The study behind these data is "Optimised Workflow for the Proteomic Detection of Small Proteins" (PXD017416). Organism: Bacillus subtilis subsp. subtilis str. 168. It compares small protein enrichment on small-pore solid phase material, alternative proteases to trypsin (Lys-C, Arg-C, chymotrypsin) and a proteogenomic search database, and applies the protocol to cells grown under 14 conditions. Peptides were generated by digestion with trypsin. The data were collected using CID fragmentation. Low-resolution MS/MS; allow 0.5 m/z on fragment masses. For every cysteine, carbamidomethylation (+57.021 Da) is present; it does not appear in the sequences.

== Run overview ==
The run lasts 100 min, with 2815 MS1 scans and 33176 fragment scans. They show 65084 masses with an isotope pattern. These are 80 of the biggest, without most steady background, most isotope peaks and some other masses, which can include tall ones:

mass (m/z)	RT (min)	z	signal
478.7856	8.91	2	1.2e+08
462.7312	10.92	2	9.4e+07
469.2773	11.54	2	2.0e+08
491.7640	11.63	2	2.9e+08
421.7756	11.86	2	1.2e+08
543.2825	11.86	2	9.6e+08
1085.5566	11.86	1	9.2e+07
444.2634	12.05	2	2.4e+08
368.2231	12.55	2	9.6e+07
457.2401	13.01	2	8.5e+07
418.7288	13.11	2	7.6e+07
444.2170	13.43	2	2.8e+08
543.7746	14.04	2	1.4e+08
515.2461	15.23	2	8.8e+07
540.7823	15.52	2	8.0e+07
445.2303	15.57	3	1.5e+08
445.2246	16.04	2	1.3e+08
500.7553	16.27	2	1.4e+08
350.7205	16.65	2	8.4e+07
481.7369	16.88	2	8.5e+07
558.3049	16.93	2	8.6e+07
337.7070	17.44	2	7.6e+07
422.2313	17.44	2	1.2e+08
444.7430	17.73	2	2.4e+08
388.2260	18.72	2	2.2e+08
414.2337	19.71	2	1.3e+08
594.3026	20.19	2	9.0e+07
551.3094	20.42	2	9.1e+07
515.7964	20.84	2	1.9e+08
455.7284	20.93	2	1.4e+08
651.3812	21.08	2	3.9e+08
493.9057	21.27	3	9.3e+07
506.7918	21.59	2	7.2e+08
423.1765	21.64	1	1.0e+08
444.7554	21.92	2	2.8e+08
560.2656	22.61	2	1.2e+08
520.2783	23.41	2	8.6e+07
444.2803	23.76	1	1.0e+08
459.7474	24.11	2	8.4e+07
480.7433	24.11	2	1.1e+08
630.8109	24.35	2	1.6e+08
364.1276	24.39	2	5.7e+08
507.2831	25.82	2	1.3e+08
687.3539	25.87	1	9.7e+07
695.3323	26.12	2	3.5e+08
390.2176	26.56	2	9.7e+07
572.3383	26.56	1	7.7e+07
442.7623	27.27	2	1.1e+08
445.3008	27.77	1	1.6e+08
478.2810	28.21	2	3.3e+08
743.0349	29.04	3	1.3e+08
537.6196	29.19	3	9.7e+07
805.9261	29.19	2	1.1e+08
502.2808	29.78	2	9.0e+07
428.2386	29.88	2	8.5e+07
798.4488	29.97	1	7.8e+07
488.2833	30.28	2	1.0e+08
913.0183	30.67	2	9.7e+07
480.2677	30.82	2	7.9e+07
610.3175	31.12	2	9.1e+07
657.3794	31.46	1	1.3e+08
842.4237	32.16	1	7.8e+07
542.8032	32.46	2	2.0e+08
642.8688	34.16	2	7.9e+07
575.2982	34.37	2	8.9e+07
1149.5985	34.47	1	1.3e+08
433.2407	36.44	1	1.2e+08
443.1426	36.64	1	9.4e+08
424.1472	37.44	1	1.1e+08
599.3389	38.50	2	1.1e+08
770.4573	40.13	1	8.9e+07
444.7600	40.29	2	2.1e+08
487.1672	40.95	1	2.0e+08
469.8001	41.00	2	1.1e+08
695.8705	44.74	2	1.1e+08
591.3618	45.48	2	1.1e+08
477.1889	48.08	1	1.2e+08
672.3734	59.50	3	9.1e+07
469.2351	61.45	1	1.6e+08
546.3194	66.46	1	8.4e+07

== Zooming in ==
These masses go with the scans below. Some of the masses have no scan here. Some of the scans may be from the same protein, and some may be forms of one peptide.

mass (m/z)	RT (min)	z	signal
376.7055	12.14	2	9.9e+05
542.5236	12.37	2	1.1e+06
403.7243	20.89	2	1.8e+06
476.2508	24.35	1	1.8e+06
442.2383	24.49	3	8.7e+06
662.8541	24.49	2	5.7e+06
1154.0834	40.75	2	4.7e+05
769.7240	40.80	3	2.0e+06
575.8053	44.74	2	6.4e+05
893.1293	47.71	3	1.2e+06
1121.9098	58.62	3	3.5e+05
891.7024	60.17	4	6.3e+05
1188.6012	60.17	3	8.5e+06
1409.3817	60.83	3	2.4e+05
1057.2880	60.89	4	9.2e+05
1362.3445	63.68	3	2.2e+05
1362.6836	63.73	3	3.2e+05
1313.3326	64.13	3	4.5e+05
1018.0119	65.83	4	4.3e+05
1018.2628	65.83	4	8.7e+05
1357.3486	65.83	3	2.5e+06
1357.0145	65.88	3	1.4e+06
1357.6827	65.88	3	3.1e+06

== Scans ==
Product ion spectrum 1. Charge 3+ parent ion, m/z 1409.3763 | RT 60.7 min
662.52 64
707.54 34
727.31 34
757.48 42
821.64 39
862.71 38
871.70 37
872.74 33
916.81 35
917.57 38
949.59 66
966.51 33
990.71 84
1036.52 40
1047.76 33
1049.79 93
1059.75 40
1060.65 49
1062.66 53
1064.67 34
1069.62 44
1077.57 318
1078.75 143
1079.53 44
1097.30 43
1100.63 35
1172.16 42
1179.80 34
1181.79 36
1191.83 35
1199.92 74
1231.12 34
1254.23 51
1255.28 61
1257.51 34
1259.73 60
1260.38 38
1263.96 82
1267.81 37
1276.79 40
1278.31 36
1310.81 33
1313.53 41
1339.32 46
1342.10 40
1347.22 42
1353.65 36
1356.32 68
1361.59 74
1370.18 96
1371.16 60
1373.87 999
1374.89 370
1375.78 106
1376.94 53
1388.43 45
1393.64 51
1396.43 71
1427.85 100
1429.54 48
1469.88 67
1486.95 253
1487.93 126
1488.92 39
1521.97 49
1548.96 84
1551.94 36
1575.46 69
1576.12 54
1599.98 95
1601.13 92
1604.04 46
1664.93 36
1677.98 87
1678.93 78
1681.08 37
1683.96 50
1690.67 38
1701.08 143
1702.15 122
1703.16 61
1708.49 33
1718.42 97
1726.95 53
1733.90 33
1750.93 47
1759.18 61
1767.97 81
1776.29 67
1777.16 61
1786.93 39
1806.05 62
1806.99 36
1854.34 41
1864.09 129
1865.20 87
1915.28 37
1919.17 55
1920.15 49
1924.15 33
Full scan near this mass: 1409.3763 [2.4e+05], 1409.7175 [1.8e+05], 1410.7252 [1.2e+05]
Top hit: RMNIFEASQPNFLEQLDLSKYTLLPNTAGASTAEEAVR as its M+1 isotope
How sure: very weak, 30%
Not ruled out: RMNIFEASQPNFLEQLDLSKYTLLPN(deam)TAGASTAEEAVR, very weak, 30%; RMNIFEASQPNFLEQ(deam)LDLSKYTLLPNTAGASTAEEAVR, very weak, 10%
From: Thiazole synthase (thiG, O31618), if the peptide is right
Ion assignments, assuming the first: b5 662.52; b8 949.59; y10 990.71; a9 or b27-18^3+ 1049.79; b9-17 1060.65; b9 1077.57; b9 iso1 1078.75; b20^2+ 1181.79; y13-17 1259.73; y13 1276.79; y25^2+ 1339.32; b23^2+ 1370.18; y14 1373.87; y14 iso1 1374.89; y15 1486.95; y15 iso1 1487.93; b13 1548.96; y16 1599.98; y16 iso1 1601.13; b14 1677.98; b14 iso1 1678.93; y17 1701.08; y17 iso1 1702.15; b15 1806.05; b15 iso1 1806.99; y18 1864.09; y18 iso1 1865.20; b16 1919.17; b16 iso1 1920.15

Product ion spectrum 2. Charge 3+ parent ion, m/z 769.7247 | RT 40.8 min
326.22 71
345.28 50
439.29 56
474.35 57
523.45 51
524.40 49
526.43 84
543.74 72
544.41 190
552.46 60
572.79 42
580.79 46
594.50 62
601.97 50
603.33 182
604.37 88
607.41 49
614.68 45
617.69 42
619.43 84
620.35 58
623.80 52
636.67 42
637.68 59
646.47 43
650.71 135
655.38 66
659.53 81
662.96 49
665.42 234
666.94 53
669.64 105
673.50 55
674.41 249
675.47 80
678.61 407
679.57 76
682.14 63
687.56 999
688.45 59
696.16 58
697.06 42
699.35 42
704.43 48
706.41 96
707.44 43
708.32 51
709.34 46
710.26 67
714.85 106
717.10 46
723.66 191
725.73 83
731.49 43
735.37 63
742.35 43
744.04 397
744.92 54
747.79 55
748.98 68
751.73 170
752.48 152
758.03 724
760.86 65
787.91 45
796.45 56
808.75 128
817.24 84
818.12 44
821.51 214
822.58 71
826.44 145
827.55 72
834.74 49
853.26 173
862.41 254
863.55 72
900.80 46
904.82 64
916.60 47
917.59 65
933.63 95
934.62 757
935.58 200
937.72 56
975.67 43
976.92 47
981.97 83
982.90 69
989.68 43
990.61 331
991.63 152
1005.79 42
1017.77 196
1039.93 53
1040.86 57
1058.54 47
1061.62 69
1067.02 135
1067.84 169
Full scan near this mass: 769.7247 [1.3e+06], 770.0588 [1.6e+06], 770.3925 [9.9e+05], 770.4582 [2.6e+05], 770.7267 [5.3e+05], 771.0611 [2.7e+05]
Top hit: DLSKYTLLPNTAGASTAEEAVR
How sure: very strong, 99%
From: Thiazole synthase (thiG, O31618)
Ion assignments: y3 345.28; y4 474.35; y5 603.33; y5 iso1 604.37; b5 607.41; b12^2+ 659.53; y6 674.41; y6 iso1 675.47; y14^2+ 687.56; b6 708.32; b14^2+ 723.66; y15^2+ 744.04; b15-18^2+ 758.03; b7 821.51; b7 iso1 822.58; b17^2+ 853.26; y8 862.41; y8 iso1 863.55; y9 933.63; b8 934.62; b8 iso1 935.58; b19^2+ 981.97; y10 990.61; y10 iso1 991.63; b20^2+ 1017.77; y11 1061.62; b21^2+ 1067.02

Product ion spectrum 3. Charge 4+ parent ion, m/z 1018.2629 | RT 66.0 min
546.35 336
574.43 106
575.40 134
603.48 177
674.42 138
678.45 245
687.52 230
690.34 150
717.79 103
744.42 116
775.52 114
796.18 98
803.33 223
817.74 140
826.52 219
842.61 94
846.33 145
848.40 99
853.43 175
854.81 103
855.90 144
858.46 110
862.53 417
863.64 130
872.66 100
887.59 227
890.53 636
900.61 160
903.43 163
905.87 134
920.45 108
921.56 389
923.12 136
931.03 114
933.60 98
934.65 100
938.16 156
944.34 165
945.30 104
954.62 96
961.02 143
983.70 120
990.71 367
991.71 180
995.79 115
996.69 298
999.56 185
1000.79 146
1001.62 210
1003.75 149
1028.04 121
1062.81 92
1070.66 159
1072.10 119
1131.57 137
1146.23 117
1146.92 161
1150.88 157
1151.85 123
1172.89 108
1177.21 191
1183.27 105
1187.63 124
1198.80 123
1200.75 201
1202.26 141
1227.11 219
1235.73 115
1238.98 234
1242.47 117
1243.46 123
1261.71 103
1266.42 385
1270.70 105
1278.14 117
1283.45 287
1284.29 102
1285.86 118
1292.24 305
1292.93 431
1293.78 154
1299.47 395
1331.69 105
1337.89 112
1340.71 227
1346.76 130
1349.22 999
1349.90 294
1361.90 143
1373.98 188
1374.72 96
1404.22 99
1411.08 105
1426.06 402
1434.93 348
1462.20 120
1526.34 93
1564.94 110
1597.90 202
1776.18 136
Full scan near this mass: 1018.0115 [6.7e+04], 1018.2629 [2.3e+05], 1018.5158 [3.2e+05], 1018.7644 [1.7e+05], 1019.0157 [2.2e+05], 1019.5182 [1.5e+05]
Top hit: MNIFEASQPNFLEQLDLSKYTLLPNTAGASTAEEAVR as its M+1 isotope
How sure: strong, 85%
From: Thiazole synthase (thiG, O31618)
Ion assignments: y5 603.48; y6 674.42; y7 775.52; y8 862.53; y8 iso1 863.64; b8-18 903.43; b8 921.56; y9 933.60; y10 990.71; y10 iso1 991.71; y19^2+ 996.69; b21^2+ 1235.73; b11-18 1261.71; b22^2+ 1292.24; b12-18 1374.72; y28^2+ 1526.34

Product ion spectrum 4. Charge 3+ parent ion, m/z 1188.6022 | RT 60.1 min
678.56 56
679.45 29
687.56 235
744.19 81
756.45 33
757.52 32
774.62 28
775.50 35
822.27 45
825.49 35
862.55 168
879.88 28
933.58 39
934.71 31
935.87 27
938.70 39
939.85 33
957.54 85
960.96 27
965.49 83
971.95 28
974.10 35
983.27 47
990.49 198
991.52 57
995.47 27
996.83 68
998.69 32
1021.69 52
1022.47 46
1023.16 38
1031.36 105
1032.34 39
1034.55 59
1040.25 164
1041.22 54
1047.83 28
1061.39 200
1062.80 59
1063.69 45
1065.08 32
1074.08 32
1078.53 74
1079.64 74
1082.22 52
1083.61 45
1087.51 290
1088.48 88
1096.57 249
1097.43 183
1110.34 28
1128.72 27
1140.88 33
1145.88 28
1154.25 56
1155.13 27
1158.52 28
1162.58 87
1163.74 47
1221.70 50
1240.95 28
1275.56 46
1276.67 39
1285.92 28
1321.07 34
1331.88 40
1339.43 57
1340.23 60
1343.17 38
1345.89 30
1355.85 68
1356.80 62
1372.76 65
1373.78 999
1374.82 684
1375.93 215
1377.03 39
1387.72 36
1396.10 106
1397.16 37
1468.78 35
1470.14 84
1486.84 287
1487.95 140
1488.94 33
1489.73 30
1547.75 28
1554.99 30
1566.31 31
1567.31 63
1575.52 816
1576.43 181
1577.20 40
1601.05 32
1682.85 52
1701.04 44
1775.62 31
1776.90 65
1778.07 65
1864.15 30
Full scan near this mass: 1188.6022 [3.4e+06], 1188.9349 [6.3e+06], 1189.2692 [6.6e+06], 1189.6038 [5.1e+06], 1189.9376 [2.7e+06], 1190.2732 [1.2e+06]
Relative to scan 2, this peptide measures about 1256.63 Da heavier. Shared peaks include that scan's y8, y9, y10, y11, y14^2+ and y15^2+.
Top hit: EASQPNFLEQLDLSKYTLLPNTAGASTAEEAVR
How sure: very strong, 99%
From: Thiazole synthase (thiG, O31618)
Ion assignments: y14^2+ 687.56; y15^2+ 744.19; y7 775.50; y8 862.55; y9 933.58; y10 990.49; y10 iso1 991.52; y20^2+ 1040.25; y11 1061.39; y22^2+ 1154.25; y12 1162.58; y12 iso1 1163.74; y25^2+ 1339.43; b12 1372.76; y14 1373.78; y14 iso1 1374.82; y26^2+ 1396.10; y15 1486.84; y15 iso1 1487.95

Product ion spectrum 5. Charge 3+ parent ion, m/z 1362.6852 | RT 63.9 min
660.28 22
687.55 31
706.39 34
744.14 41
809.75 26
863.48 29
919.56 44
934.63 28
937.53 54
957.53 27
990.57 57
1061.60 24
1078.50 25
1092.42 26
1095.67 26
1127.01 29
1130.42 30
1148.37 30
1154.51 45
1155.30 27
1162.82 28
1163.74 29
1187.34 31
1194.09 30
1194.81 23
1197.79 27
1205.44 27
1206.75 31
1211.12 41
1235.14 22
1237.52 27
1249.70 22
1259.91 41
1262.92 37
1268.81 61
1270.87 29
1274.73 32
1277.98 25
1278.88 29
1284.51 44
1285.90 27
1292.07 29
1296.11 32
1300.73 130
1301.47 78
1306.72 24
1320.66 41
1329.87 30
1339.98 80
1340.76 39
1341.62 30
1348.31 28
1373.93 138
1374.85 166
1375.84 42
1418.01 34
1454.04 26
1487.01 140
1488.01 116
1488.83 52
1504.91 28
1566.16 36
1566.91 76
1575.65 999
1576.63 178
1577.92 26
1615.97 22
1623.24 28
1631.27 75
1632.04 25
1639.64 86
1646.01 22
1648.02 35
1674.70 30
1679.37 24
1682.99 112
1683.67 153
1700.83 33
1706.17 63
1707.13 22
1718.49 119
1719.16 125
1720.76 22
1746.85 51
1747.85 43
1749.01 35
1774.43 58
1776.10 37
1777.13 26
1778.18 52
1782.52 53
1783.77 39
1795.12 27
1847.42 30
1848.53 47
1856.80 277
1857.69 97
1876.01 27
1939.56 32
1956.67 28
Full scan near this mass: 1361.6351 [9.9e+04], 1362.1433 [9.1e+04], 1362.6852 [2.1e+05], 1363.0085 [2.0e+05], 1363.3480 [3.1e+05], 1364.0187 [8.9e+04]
Top hit: M(ox)NIFEASQPNFLEQLDLSKYTLLPN(deam)TAGASTAEEAVR
How sure: very weak, 30%
Not ruled out: M(ox)NIFEASQPNFLEQ(deam)LDLSKYTLLPNTAGASTAEEAVR, very weak, 20%; M(ox)NIFEASQPN(deam)FLEQLDLSKYTLLPNTAGASTAEEAVR, very weak, 5%
The doubt is over which residue is modified.
From: Thiazole synthase (thiG, O31618), if the peptide is right
Ion assignments, assuming the first: b8-18 919.56; b8 937.53; y10 990.57; y11 1061.60; y12 1162.82; y25^2+ 1339.98; y14 1374.85; y14 iso1 1375.84; y29^2+ 1575.65; y30^2+ 1639.64; y31^2+ 1682.99; y32^2+ 1718.49; y34^2+ 1856.80; b16-18 1876.01; b36^2+ 1956.67

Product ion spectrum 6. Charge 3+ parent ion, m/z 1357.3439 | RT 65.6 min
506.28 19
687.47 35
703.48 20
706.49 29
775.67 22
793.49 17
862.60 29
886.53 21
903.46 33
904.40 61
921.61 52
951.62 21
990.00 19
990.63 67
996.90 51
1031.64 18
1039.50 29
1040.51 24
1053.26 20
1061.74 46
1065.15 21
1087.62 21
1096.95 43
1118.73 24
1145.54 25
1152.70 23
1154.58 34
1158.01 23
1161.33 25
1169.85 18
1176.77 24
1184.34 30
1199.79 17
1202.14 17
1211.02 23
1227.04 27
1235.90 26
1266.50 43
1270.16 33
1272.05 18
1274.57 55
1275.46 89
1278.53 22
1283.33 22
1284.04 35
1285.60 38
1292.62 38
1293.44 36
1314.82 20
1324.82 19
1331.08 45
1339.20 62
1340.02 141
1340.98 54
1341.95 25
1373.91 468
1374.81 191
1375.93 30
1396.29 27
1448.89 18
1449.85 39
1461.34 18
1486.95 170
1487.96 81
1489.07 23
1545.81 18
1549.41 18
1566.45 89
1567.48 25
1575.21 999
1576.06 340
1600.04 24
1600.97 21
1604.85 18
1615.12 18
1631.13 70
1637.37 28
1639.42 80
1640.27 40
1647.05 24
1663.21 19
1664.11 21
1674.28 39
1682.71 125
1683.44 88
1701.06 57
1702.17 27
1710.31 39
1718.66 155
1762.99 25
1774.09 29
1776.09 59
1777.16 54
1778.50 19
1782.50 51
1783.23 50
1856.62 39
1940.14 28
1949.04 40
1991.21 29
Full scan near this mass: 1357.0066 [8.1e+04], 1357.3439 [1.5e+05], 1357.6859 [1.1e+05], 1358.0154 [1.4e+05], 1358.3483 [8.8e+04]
Top hit: MNIFEASQPNFLEQLDLSKYTLLPN(deam)TAGASTAEEAVR
How sure: very weak, 30%
From: Thiazole synthase (thiG, O31618), if the peptide is right
Ion assignments: b6 706.49; b7 793.49; y8 862.60; b8-18 903.46; b8 921.61; y10 990.63; y11 1061.74; b21^2+ 1235.90; y24^2+ 1275.46; y25^2+ or b23-18^2+ 1340.02; y26^2+ 1396.29; y29-18^2+ 1566.45; y29^2+ 1575.21; y30^2+ or b30-18^2+ 1639.42; y31^2+ 1682.71; y32^2+ 1718.66; b15 1762.99; y33^2+ 1783.23; y34^2+ 1856.62; b17 1991.21

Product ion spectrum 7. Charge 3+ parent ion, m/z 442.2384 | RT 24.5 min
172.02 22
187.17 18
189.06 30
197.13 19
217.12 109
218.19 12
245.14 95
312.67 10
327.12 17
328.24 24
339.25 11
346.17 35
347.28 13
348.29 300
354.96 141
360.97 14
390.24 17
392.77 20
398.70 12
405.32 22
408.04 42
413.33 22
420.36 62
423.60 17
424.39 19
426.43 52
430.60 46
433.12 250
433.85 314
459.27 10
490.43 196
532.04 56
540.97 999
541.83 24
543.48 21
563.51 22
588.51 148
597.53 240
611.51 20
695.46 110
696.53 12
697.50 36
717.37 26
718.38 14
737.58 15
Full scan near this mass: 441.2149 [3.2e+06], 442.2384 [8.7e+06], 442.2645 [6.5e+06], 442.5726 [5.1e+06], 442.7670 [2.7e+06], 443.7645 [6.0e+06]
Top hit: MLTIGGKSFQSR
How sure: very strong, 99%
From: Thiazole synthase (thiG, O31618)
Ion assignments: a2 217.12; b2 245.14; b3-18 328.24; b3 346.17; y10-18^3+ 354.96; y7^2+ 405.32; y8^2+ 433.85; y9^2+ 490.43; y10^2+ 540.97; y11-18^2+ 588.51; y11^2+ 597.53

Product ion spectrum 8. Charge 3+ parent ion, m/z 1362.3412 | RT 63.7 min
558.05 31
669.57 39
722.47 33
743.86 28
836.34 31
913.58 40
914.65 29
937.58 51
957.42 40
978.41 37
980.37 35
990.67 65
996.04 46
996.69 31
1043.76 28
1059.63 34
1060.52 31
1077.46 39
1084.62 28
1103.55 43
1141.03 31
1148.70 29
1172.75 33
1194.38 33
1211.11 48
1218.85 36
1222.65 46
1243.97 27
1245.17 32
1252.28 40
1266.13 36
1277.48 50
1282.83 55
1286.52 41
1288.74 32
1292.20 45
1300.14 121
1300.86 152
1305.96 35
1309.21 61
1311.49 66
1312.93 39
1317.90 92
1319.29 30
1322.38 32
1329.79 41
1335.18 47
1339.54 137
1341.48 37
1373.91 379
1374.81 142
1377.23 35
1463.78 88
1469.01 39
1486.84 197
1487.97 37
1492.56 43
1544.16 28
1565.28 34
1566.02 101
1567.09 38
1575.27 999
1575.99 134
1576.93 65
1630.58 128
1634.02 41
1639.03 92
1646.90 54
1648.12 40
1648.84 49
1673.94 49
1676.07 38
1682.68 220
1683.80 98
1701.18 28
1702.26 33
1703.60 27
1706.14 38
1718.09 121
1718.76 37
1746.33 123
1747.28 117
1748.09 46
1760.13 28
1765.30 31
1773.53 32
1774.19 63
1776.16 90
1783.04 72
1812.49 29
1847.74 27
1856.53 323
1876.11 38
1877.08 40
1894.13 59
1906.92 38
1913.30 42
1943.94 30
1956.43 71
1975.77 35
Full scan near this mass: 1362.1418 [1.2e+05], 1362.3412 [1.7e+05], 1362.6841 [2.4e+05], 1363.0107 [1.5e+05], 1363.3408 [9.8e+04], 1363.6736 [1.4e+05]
Compared with scan 4, this peptide measures about 521.22 Da heavier. Shared peaks include that scan's y10, y14, y15 and y25^2+. Moved by the same mass: that scan's b12 to 1894.13 (b16 here).
Top hit: M(ox)NIFEASQPNFLEQLDLSKYTLLPNTAGASTAEEAVR
How sure: very strong, 99%
From: Thiazole synthase (thiG, O31618)
Ion assignments: b6 722.47; b8 937.58; y10 990.67; y19^2+ 996.69; b10 1148.70; b21^2+ 1243.97; b22^2+ 1300.14; y25^2+ 1339.54; y14 1373.91; y14 iso1 1374.81; y15 1486.84; y15 iso1 1487.97; y29-18^2+ 1566.02; y29^2+ 1575.27; y30^2+ 1639.03; b14-17 1648.84; y31^2+ 1682.68; y32^2+ 1718.09; b16 1894.13

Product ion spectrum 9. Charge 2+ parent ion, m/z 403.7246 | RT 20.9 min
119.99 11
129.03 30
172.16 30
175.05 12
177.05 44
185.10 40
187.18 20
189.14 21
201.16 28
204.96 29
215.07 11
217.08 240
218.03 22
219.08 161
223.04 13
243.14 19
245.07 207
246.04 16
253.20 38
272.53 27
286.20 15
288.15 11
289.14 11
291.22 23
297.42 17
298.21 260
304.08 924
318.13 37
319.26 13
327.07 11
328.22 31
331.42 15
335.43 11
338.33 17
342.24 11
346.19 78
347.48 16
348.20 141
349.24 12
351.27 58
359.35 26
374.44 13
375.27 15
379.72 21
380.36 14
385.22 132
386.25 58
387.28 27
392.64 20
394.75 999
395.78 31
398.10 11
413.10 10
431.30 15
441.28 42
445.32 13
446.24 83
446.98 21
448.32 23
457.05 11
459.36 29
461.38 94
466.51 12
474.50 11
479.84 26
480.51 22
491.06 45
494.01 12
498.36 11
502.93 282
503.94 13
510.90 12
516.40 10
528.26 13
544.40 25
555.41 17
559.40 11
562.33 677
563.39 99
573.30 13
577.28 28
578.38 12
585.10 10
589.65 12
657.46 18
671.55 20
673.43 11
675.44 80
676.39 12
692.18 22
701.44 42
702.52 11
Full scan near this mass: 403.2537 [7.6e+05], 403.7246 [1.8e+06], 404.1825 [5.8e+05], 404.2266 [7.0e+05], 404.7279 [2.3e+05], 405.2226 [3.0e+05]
Top hit: MLTIGGKS
How sure: very strong, 99%
From: Thiazole synthase (thiG, O31618)
Ion assignments: a2 or y2-17 217.08; b2 245.07; y3 291.22; a3 318.13; b3-18 328.22; b3 346.19; y4 348.20; precursor-18^2+ 394.75; b4-18 441.28; b4 459.36; y5 461.38; y6-18 544.40; y6 562.33; y6 iso1 563.39; y7 675.44; y7 iso1 676.39; b7 701.44; b7 iso1 702.52

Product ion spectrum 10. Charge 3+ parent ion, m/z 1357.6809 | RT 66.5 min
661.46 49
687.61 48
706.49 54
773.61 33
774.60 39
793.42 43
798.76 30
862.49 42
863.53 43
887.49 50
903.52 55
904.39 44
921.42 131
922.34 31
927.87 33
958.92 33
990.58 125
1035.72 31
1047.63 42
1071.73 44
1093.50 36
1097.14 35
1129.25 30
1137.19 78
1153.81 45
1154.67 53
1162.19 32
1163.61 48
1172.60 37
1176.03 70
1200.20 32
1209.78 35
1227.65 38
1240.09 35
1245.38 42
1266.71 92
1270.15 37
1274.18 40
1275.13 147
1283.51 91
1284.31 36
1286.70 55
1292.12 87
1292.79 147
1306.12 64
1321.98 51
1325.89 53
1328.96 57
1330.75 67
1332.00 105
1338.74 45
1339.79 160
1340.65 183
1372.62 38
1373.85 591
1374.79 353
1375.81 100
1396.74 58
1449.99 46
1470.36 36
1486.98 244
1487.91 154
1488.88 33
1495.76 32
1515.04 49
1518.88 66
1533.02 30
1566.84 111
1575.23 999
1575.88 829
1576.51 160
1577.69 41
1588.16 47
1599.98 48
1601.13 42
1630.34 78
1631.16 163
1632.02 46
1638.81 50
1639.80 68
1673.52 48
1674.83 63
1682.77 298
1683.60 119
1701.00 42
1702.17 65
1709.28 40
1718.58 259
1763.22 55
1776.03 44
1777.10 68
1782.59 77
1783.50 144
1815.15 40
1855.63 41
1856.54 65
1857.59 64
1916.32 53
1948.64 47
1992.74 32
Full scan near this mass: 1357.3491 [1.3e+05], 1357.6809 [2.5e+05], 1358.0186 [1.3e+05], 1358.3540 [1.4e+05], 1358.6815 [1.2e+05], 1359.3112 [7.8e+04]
Top hit: MNIFEASQPNFLEQLDLSKYTLLPN(deam)TAGASTAEEAVR as its M+1 isotope
How sure: strong, 85%
From: Thiazole synthase (thiG, O31618)
Ion assignments: b6 706.49; b7 793.42; y8 862.49; b8-18 903.52; b8 921.42; b8 iso1 922.34; y10 990.58; y21^2+ 1097.14; y22^2+ 1154.67; y24^2+ 1275.13; b22-18^2+ 1283.51; b22^2+ 1292.12; y25^2+ or b23-18^2+ 1339.79; y29^2+ 1575.23; y31^2+ 1682.77; y32^2+ 1718.58; y34^2+ 1856.54; b36^2+ 1948.64

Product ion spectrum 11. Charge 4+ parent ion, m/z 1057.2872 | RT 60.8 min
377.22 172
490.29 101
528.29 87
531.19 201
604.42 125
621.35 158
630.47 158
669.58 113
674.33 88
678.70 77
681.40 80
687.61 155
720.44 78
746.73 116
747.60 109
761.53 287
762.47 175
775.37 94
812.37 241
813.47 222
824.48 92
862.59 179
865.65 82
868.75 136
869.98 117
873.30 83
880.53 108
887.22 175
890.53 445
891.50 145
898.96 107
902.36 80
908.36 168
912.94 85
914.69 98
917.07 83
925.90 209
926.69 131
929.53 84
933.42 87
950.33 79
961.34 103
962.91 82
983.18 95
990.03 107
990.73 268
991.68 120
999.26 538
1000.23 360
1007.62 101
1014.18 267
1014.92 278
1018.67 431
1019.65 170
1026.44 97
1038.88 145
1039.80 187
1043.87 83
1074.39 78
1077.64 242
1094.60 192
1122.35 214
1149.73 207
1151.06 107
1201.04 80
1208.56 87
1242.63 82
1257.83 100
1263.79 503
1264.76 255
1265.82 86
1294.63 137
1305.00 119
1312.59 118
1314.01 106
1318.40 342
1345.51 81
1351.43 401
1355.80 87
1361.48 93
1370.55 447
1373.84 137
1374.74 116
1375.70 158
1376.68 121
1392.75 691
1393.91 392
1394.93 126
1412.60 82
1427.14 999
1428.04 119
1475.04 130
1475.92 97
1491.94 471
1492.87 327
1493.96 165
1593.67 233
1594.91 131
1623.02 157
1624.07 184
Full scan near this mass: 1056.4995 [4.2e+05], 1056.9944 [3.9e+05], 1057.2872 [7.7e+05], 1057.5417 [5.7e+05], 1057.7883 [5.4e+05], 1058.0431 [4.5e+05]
Top hit: RMNIFEASQPNFLEQLDLSKYTLLPNTAGASTAEEAVR as its M+1 isotope
How sure: very weak, 25%
Not ruled out: RMNIFEASQPNFLEQ(deam)LDLSKYTLLPNTAGASTAEEAVR, very weak, 20%; RMNIFEASQPN(deam)FLEQLDLSKYTLLPNTAGASTAEEAVR, very weak, 20%; RMN(deam)IFEASQPNFLEQLDLSKYTLLPNTAGASTAEEAVR, very weak, 15%
From: Thiazole synthase (thiG, O31618), if the peptide is right
Ion assignments, assuming the first: y6 674.33; y7 775.37; y8 or b7 862.59; y9 933.42; b18^2+ 1074.39; b9 1077.64; b36^3+ 1318.40; b23^2+ 1370.55; y14 1373.84; y14 iso1 1374.74; b24^2+ 1427.14

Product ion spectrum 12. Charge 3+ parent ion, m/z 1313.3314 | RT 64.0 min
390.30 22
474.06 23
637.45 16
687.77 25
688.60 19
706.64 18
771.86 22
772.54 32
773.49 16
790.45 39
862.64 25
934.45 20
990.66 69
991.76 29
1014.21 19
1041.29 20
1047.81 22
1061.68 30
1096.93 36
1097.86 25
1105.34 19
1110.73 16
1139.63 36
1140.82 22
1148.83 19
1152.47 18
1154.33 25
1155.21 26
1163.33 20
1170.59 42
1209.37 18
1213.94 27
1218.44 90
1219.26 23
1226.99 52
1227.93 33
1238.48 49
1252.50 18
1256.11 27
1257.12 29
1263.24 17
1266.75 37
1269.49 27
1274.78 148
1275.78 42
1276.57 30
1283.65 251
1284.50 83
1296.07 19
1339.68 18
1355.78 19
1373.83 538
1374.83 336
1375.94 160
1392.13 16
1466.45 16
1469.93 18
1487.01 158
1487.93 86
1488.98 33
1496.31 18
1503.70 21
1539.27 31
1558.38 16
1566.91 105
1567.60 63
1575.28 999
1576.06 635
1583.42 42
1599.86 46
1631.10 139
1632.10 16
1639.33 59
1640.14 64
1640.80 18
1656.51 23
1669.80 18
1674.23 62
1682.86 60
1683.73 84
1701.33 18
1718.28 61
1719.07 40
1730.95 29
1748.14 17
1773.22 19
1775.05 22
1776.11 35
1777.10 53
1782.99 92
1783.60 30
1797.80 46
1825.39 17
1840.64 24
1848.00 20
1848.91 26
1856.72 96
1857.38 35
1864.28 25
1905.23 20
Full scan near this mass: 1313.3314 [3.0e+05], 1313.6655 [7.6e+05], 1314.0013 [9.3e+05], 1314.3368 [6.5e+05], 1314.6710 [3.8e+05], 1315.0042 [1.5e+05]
Relative to scan 4, this peptide measures about 374.19 Da heavier. Shared peaks include that scan's y8, y10, y11, y14, y15 and y22^2+.
Top hit: NIFEASQPNFLEQLDLSKYTLLPNTAGASTAEEAVR
How sure: very strong, 98%
From: Thiazole synthase (thiG, O31618)
Ion assignments: b7-18 772.54; b7-18 iso1 773.49; b7 790.45; y8 862.64; y10 990.66; y10 iso1 991.76; y11 1061.68; y21^2+ 1096.93; y22^2+ 1154.33; b21^2+ 1226.99; b22^2+ 1283.65; y14 1373.83; y14 iso1 1374.83; y15 1487.01; y15 iso1 1487.93; y29^2+ 1575.28; y16 1599.86; y32^2+ 1718.28; b33^2+ 1797.80

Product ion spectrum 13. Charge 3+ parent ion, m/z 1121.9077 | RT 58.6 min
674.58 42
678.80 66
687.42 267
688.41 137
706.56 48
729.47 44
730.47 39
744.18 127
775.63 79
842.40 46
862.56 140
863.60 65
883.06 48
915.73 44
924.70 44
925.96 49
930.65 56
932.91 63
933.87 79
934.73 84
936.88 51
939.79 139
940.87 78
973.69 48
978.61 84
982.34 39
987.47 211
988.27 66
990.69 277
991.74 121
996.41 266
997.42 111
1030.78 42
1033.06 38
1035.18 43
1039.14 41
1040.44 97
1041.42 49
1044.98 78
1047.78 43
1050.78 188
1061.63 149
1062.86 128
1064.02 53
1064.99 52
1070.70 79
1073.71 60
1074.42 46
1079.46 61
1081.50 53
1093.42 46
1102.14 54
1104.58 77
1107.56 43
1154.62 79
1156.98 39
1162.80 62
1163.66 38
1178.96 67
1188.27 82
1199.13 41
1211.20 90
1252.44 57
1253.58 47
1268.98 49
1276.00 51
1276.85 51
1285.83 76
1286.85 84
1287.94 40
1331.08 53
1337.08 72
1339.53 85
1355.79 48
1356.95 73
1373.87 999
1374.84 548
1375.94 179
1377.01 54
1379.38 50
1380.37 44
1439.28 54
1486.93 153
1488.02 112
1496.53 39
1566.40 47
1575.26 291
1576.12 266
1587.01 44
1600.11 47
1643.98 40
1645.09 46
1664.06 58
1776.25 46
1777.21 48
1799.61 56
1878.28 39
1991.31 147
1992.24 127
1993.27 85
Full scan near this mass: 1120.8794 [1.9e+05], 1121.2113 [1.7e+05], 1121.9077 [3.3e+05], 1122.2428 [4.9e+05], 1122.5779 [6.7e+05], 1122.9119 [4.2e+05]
Relative to scan 4, this peptide measures about 200.08 Da lighter. The peaks in common include scan 4's y10, y11, y12, y14, y15, y15^2+, y20^2+ and y25^2+.
Top hit: SQPNFLEQLDLSKYTLLPNTAGASTAEEAVR
How sure: very strong, 99%
From: Thiazole synthase (thiG, O31618)
Ion assignments: y6 674.58; b6 687.42; b6 iso1 688.41; y15^2+ 744.18; y7 775.63; y8 862.56; y8 iso1 863.60; b16^2+ 939.79; y10 990.69; y10 iso1 991.74; b17^2+ 996.41; y20^2+ 1040.44; y11 1061.63; y12 1162.80; y12 iso1 1163.66; b11 1285.83; y25^2+ 1339.53; y14 1373.87; y14 iso1 1374.84; y15 1486.93; y15 iso1 1488.02; y29^2+ 1575.26; y16 1600.11; b14 1664.06; b17 1991.31

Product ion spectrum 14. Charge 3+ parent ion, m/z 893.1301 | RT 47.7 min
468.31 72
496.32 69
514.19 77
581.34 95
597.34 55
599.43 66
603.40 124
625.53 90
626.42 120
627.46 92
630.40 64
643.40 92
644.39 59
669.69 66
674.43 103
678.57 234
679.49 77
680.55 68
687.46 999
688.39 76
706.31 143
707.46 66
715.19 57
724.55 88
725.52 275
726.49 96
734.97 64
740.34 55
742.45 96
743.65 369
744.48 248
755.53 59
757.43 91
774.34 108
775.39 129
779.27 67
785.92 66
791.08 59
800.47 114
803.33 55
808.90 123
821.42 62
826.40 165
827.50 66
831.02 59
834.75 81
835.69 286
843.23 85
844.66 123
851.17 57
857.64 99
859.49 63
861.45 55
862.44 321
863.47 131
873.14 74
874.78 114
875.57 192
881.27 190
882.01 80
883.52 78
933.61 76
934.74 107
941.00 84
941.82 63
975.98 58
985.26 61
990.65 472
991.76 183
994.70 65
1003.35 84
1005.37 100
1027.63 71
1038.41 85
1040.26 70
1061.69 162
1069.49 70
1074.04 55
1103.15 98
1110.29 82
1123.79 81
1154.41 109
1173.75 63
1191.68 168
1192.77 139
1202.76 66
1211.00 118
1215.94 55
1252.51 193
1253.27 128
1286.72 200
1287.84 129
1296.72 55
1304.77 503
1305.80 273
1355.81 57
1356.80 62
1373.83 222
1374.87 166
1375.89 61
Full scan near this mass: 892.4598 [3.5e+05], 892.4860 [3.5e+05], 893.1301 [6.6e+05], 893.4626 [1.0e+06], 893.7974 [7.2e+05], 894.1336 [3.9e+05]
Relative to scan 2, the neutral mass is about 370.22 Da heavier. The peaks in common include that scan's y5, y6, y8, y9, y10, y11, y14^2+ and y15^2+. Shifted by that mass, divided by the ion's charge: scan 2's b7 to 1191.68 (b10 here), b8 to 1304.77 (b11 here), b12^2+ to 844.66 (b15^2+ here), b17^2+ to 1038.41 (b20^2+ here), b21^2+ to 1252.51 (b24^2+ here).
Top hit: EQLDLSKYTLLPNTAGASTAEEAVR
How sure: very strong, 99%
From: Thiazole synthase (thiG, O31618)
Ion assignments: b4-18 468.31; b5-18 581.34; b5 599.43; y5 603.40; y6 674.43; y14^2+ 687.46; y15^2+ 743.65; y7-18 757.43; y7 775.39; b14^2+ 808.90; b15-18^2+ 835.69; b15^2+ 844.66; y17^2+ 851.17; y8 862.44; y8 iso1 863.47; b16^2+ 873.14; y9 933.61; y10 990.65; y10 iso1 991.76; b20^2+ 1038.41; y20^2+ 1040.26; y11 1061.69; y22^2+ 1154.41; b10-18 1173.75; b10 1191.68; b10 iso1 1192.77; y23^2+ 1211.00; b24^2+ 1252.51; b11-18 1286.72; b11-18 iso1 1287.84; b11 1304.77; b11 iso1 1305.80; y14 1373.83; y14 iso1 1374.87

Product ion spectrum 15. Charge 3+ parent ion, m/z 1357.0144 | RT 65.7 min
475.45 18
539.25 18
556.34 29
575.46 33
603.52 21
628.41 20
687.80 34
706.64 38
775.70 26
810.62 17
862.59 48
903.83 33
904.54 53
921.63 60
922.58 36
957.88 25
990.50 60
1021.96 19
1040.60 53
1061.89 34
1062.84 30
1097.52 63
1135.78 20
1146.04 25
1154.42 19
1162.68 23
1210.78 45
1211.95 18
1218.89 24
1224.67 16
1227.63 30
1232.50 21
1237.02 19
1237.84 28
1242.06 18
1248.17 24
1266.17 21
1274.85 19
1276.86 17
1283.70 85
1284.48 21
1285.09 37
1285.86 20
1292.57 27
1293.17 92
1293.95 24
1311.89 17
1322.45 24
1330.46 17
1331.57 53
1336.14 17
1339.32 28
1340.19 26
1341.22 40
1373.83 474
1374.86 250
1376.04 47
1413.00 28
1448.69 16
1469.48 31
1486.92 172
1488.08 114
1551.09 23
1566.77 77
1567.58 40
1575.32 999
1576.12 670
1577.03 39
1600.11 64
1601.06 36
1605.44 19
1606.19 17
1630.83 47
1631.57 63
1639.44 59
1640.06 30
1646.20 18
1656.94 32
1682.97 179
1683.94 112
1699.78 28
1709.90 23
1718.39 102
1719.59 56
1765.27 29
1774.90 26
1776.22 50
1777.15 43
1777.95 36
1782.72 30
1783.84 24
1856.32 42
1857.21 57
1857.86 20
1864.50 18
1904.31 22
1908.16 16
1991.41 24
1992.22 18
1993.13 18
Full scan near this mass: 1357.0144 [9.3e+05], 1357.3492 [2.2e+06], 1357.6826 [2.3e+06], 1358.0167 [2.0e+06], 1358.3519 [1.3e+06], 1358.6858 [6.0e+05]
Relative to scan 8, this peptide measures about 15.98 Da lighter. Shared peaks include that scan's y14, y15 and y25^2+. Shifted by that mass: that scan's b8 to 921.63.
Top hit: MNIFEASQPNFLEQLDLSKYTLLPNTAGASTAEEAVR
How sure: very strong, 98%
From: Thiazole synthase (thiG, O31618)
Ion assignments: y5 603.52; y8 862.59; b8-17 904.54; b8 921.63; b8 iso1 922.58; y12 1162.68; y23^2+ 1210.78; y25^2+ 1339.32; y14 1373.83; y14 iso1 1374.86; y27^2+ 1469.48; y15 1486.92; y15 iso1 1488.08; y16 1600.11; y16 iso1 1601.06; y33^2+ 1782.72; y34^2+ 1856.32; y19 1992.22; y19 iso1 1993.13

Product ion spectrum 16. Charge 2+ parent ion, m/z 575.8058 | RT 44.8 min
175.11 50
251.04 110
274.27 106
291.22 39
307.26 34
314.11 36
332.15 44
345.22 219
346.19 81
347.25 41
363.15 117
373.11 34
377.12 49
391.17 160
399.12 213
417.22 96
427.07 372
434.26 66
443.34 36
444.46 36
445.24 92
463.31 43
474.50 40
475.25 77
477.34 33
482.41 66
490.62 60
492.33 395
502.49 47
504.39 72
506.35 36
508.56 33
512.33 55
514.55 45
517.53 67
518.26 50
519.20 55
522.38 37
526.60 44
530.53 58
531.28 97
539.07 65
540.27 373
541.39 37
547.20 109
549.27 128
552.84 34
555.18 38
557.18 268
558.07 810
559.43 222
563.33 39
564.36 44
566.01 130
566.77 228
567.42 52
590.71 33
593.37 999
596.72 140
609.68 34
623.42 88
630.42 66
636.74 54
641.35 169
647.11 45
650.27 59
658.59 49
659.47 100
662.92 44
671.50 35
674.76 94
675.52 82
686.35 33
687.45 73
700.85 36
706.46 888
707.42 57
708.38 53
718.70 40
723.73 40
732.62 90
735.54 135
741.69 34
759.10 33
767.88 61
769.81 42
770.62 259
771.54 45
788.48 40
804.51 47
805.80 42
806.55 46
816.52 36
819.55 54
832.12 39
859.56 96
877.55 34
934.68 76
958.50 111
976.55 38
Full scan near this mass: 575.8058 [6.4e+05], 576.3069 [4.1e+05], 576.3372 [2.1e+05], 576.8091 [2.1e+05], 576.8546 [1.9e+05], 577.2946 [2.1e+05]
Top hit: ESDILTFAVR
How sure: very strong, 99%
From: Thiazole synthase (thiG, O31618)
Ion assignments: y1 175.11; y2 274.27; b3-18 314.11; b3 332.15; y3 345.22; a4 417.22; b4-18 427.07; b4 445.24; y4-17 475.25; y4 492.33; b5-18 540.27; b5-18 iso1 541.39; precursor-18^2+ 566.77; y5 593.37; b6-18 641.35; b6 659.47; y6 706.46; y6 iso1 707.42; b7-18 788.48; y7 819.55; b8 877.55; b9-18 958.50; b9 976.55

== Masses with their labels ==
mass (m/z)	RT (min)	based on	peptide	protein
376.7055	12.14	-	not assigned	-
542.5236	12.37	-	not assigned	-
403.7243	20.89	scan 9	MLTIGGKS	thiG
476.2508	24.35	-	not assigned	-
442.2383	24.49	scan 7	MLTIGGKSFQSR	thiG
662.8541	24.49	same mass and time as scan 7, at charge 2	MLTIGGKSFQSR	thiG
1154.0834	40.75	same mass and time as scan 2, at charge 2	DLSKYTLLPNTAGASTAEEAVR	thiG
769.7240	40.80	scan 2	DLSKYTLLPNTAGASTAEEAVR	thiG
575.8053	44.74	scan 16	ESDILTFAVR	thiG
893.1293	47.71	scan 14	EQLDLSKYTLLPNTAGASTAEEAVR	thiG
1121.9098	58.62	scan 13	SQPNFLEQLDLSKYTLLPNTAGASTAEEAVR	thiG
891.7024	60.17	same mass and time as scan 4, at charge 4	EASQPNFLEQLDLSKYTLLPNTAGASTAEEAVR	thiG
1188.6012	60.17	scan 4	EASQPNFLEQLDLSKYTLLPNTAGASTAEEAVR	thiG
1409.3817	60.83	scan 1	RMNIFEASQPNFLEQLDLSKYTLLPNTAGASTAEEAVR as its M+1 isotope (only a guess)	thiG, if the peptide is right
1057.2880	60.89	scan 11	RMNIFEASQPNFLEQLDLSKYTLLPNTAGASTAEEAVR as its M+1 isotope (only a guess)	thiG, if the peptide is right
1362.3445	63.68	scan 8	M(ox)NIFEASQPNFLEQLDLSKYTLLPNTAGASTAEEAVR	thiG
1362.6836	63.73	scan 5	M(ox)NIFEASQPNFLEQLDLSKYTLLPN(deam)TAGASTAEEAVR (only a guess)	thiG, if the peptide is right
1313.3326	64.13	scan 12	NIFEASQPNFLEQLDLSKYTLLPNTAGASTAEEAVR	thiG
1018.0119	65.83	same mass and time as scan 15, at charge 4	MNIFEASQPNFLEQLDLSKYTLLPNTAGASTAEEAVR	thiG
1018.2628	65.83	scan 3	MNIFEASQPNFLEQLDLSKYTLLPNTAGASTAEEAVR as its M+1 isotope	thiG
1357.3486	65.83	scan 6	MNIFEASQPNFLEQLDLSKYTLLPN(deam)TAGASTAEEAVR (only a guess)	thiG, if the peptide is right
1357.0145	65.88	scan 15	MNIFEASQPNFLEQLDLSKYTLLPNTAGASTAEEAVR	thiG
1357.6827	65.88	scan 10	MNIFEASQPNFLEQLDLSKYTLLPN(deam)TAGASTAEEAVR as its M+1 isotope	thiG

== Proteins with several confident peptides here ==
- Scans 2, 3, 4, 7, 8, 9, 10, 12, 13, 14, 15 and 16: 9 peptides of Thiazole synthase (thiG, O31618). These scans cover residues 3-14, 36-45 and 47-83 of its 256 residues. Scans 1, 5, 6 and 11 may belong here too.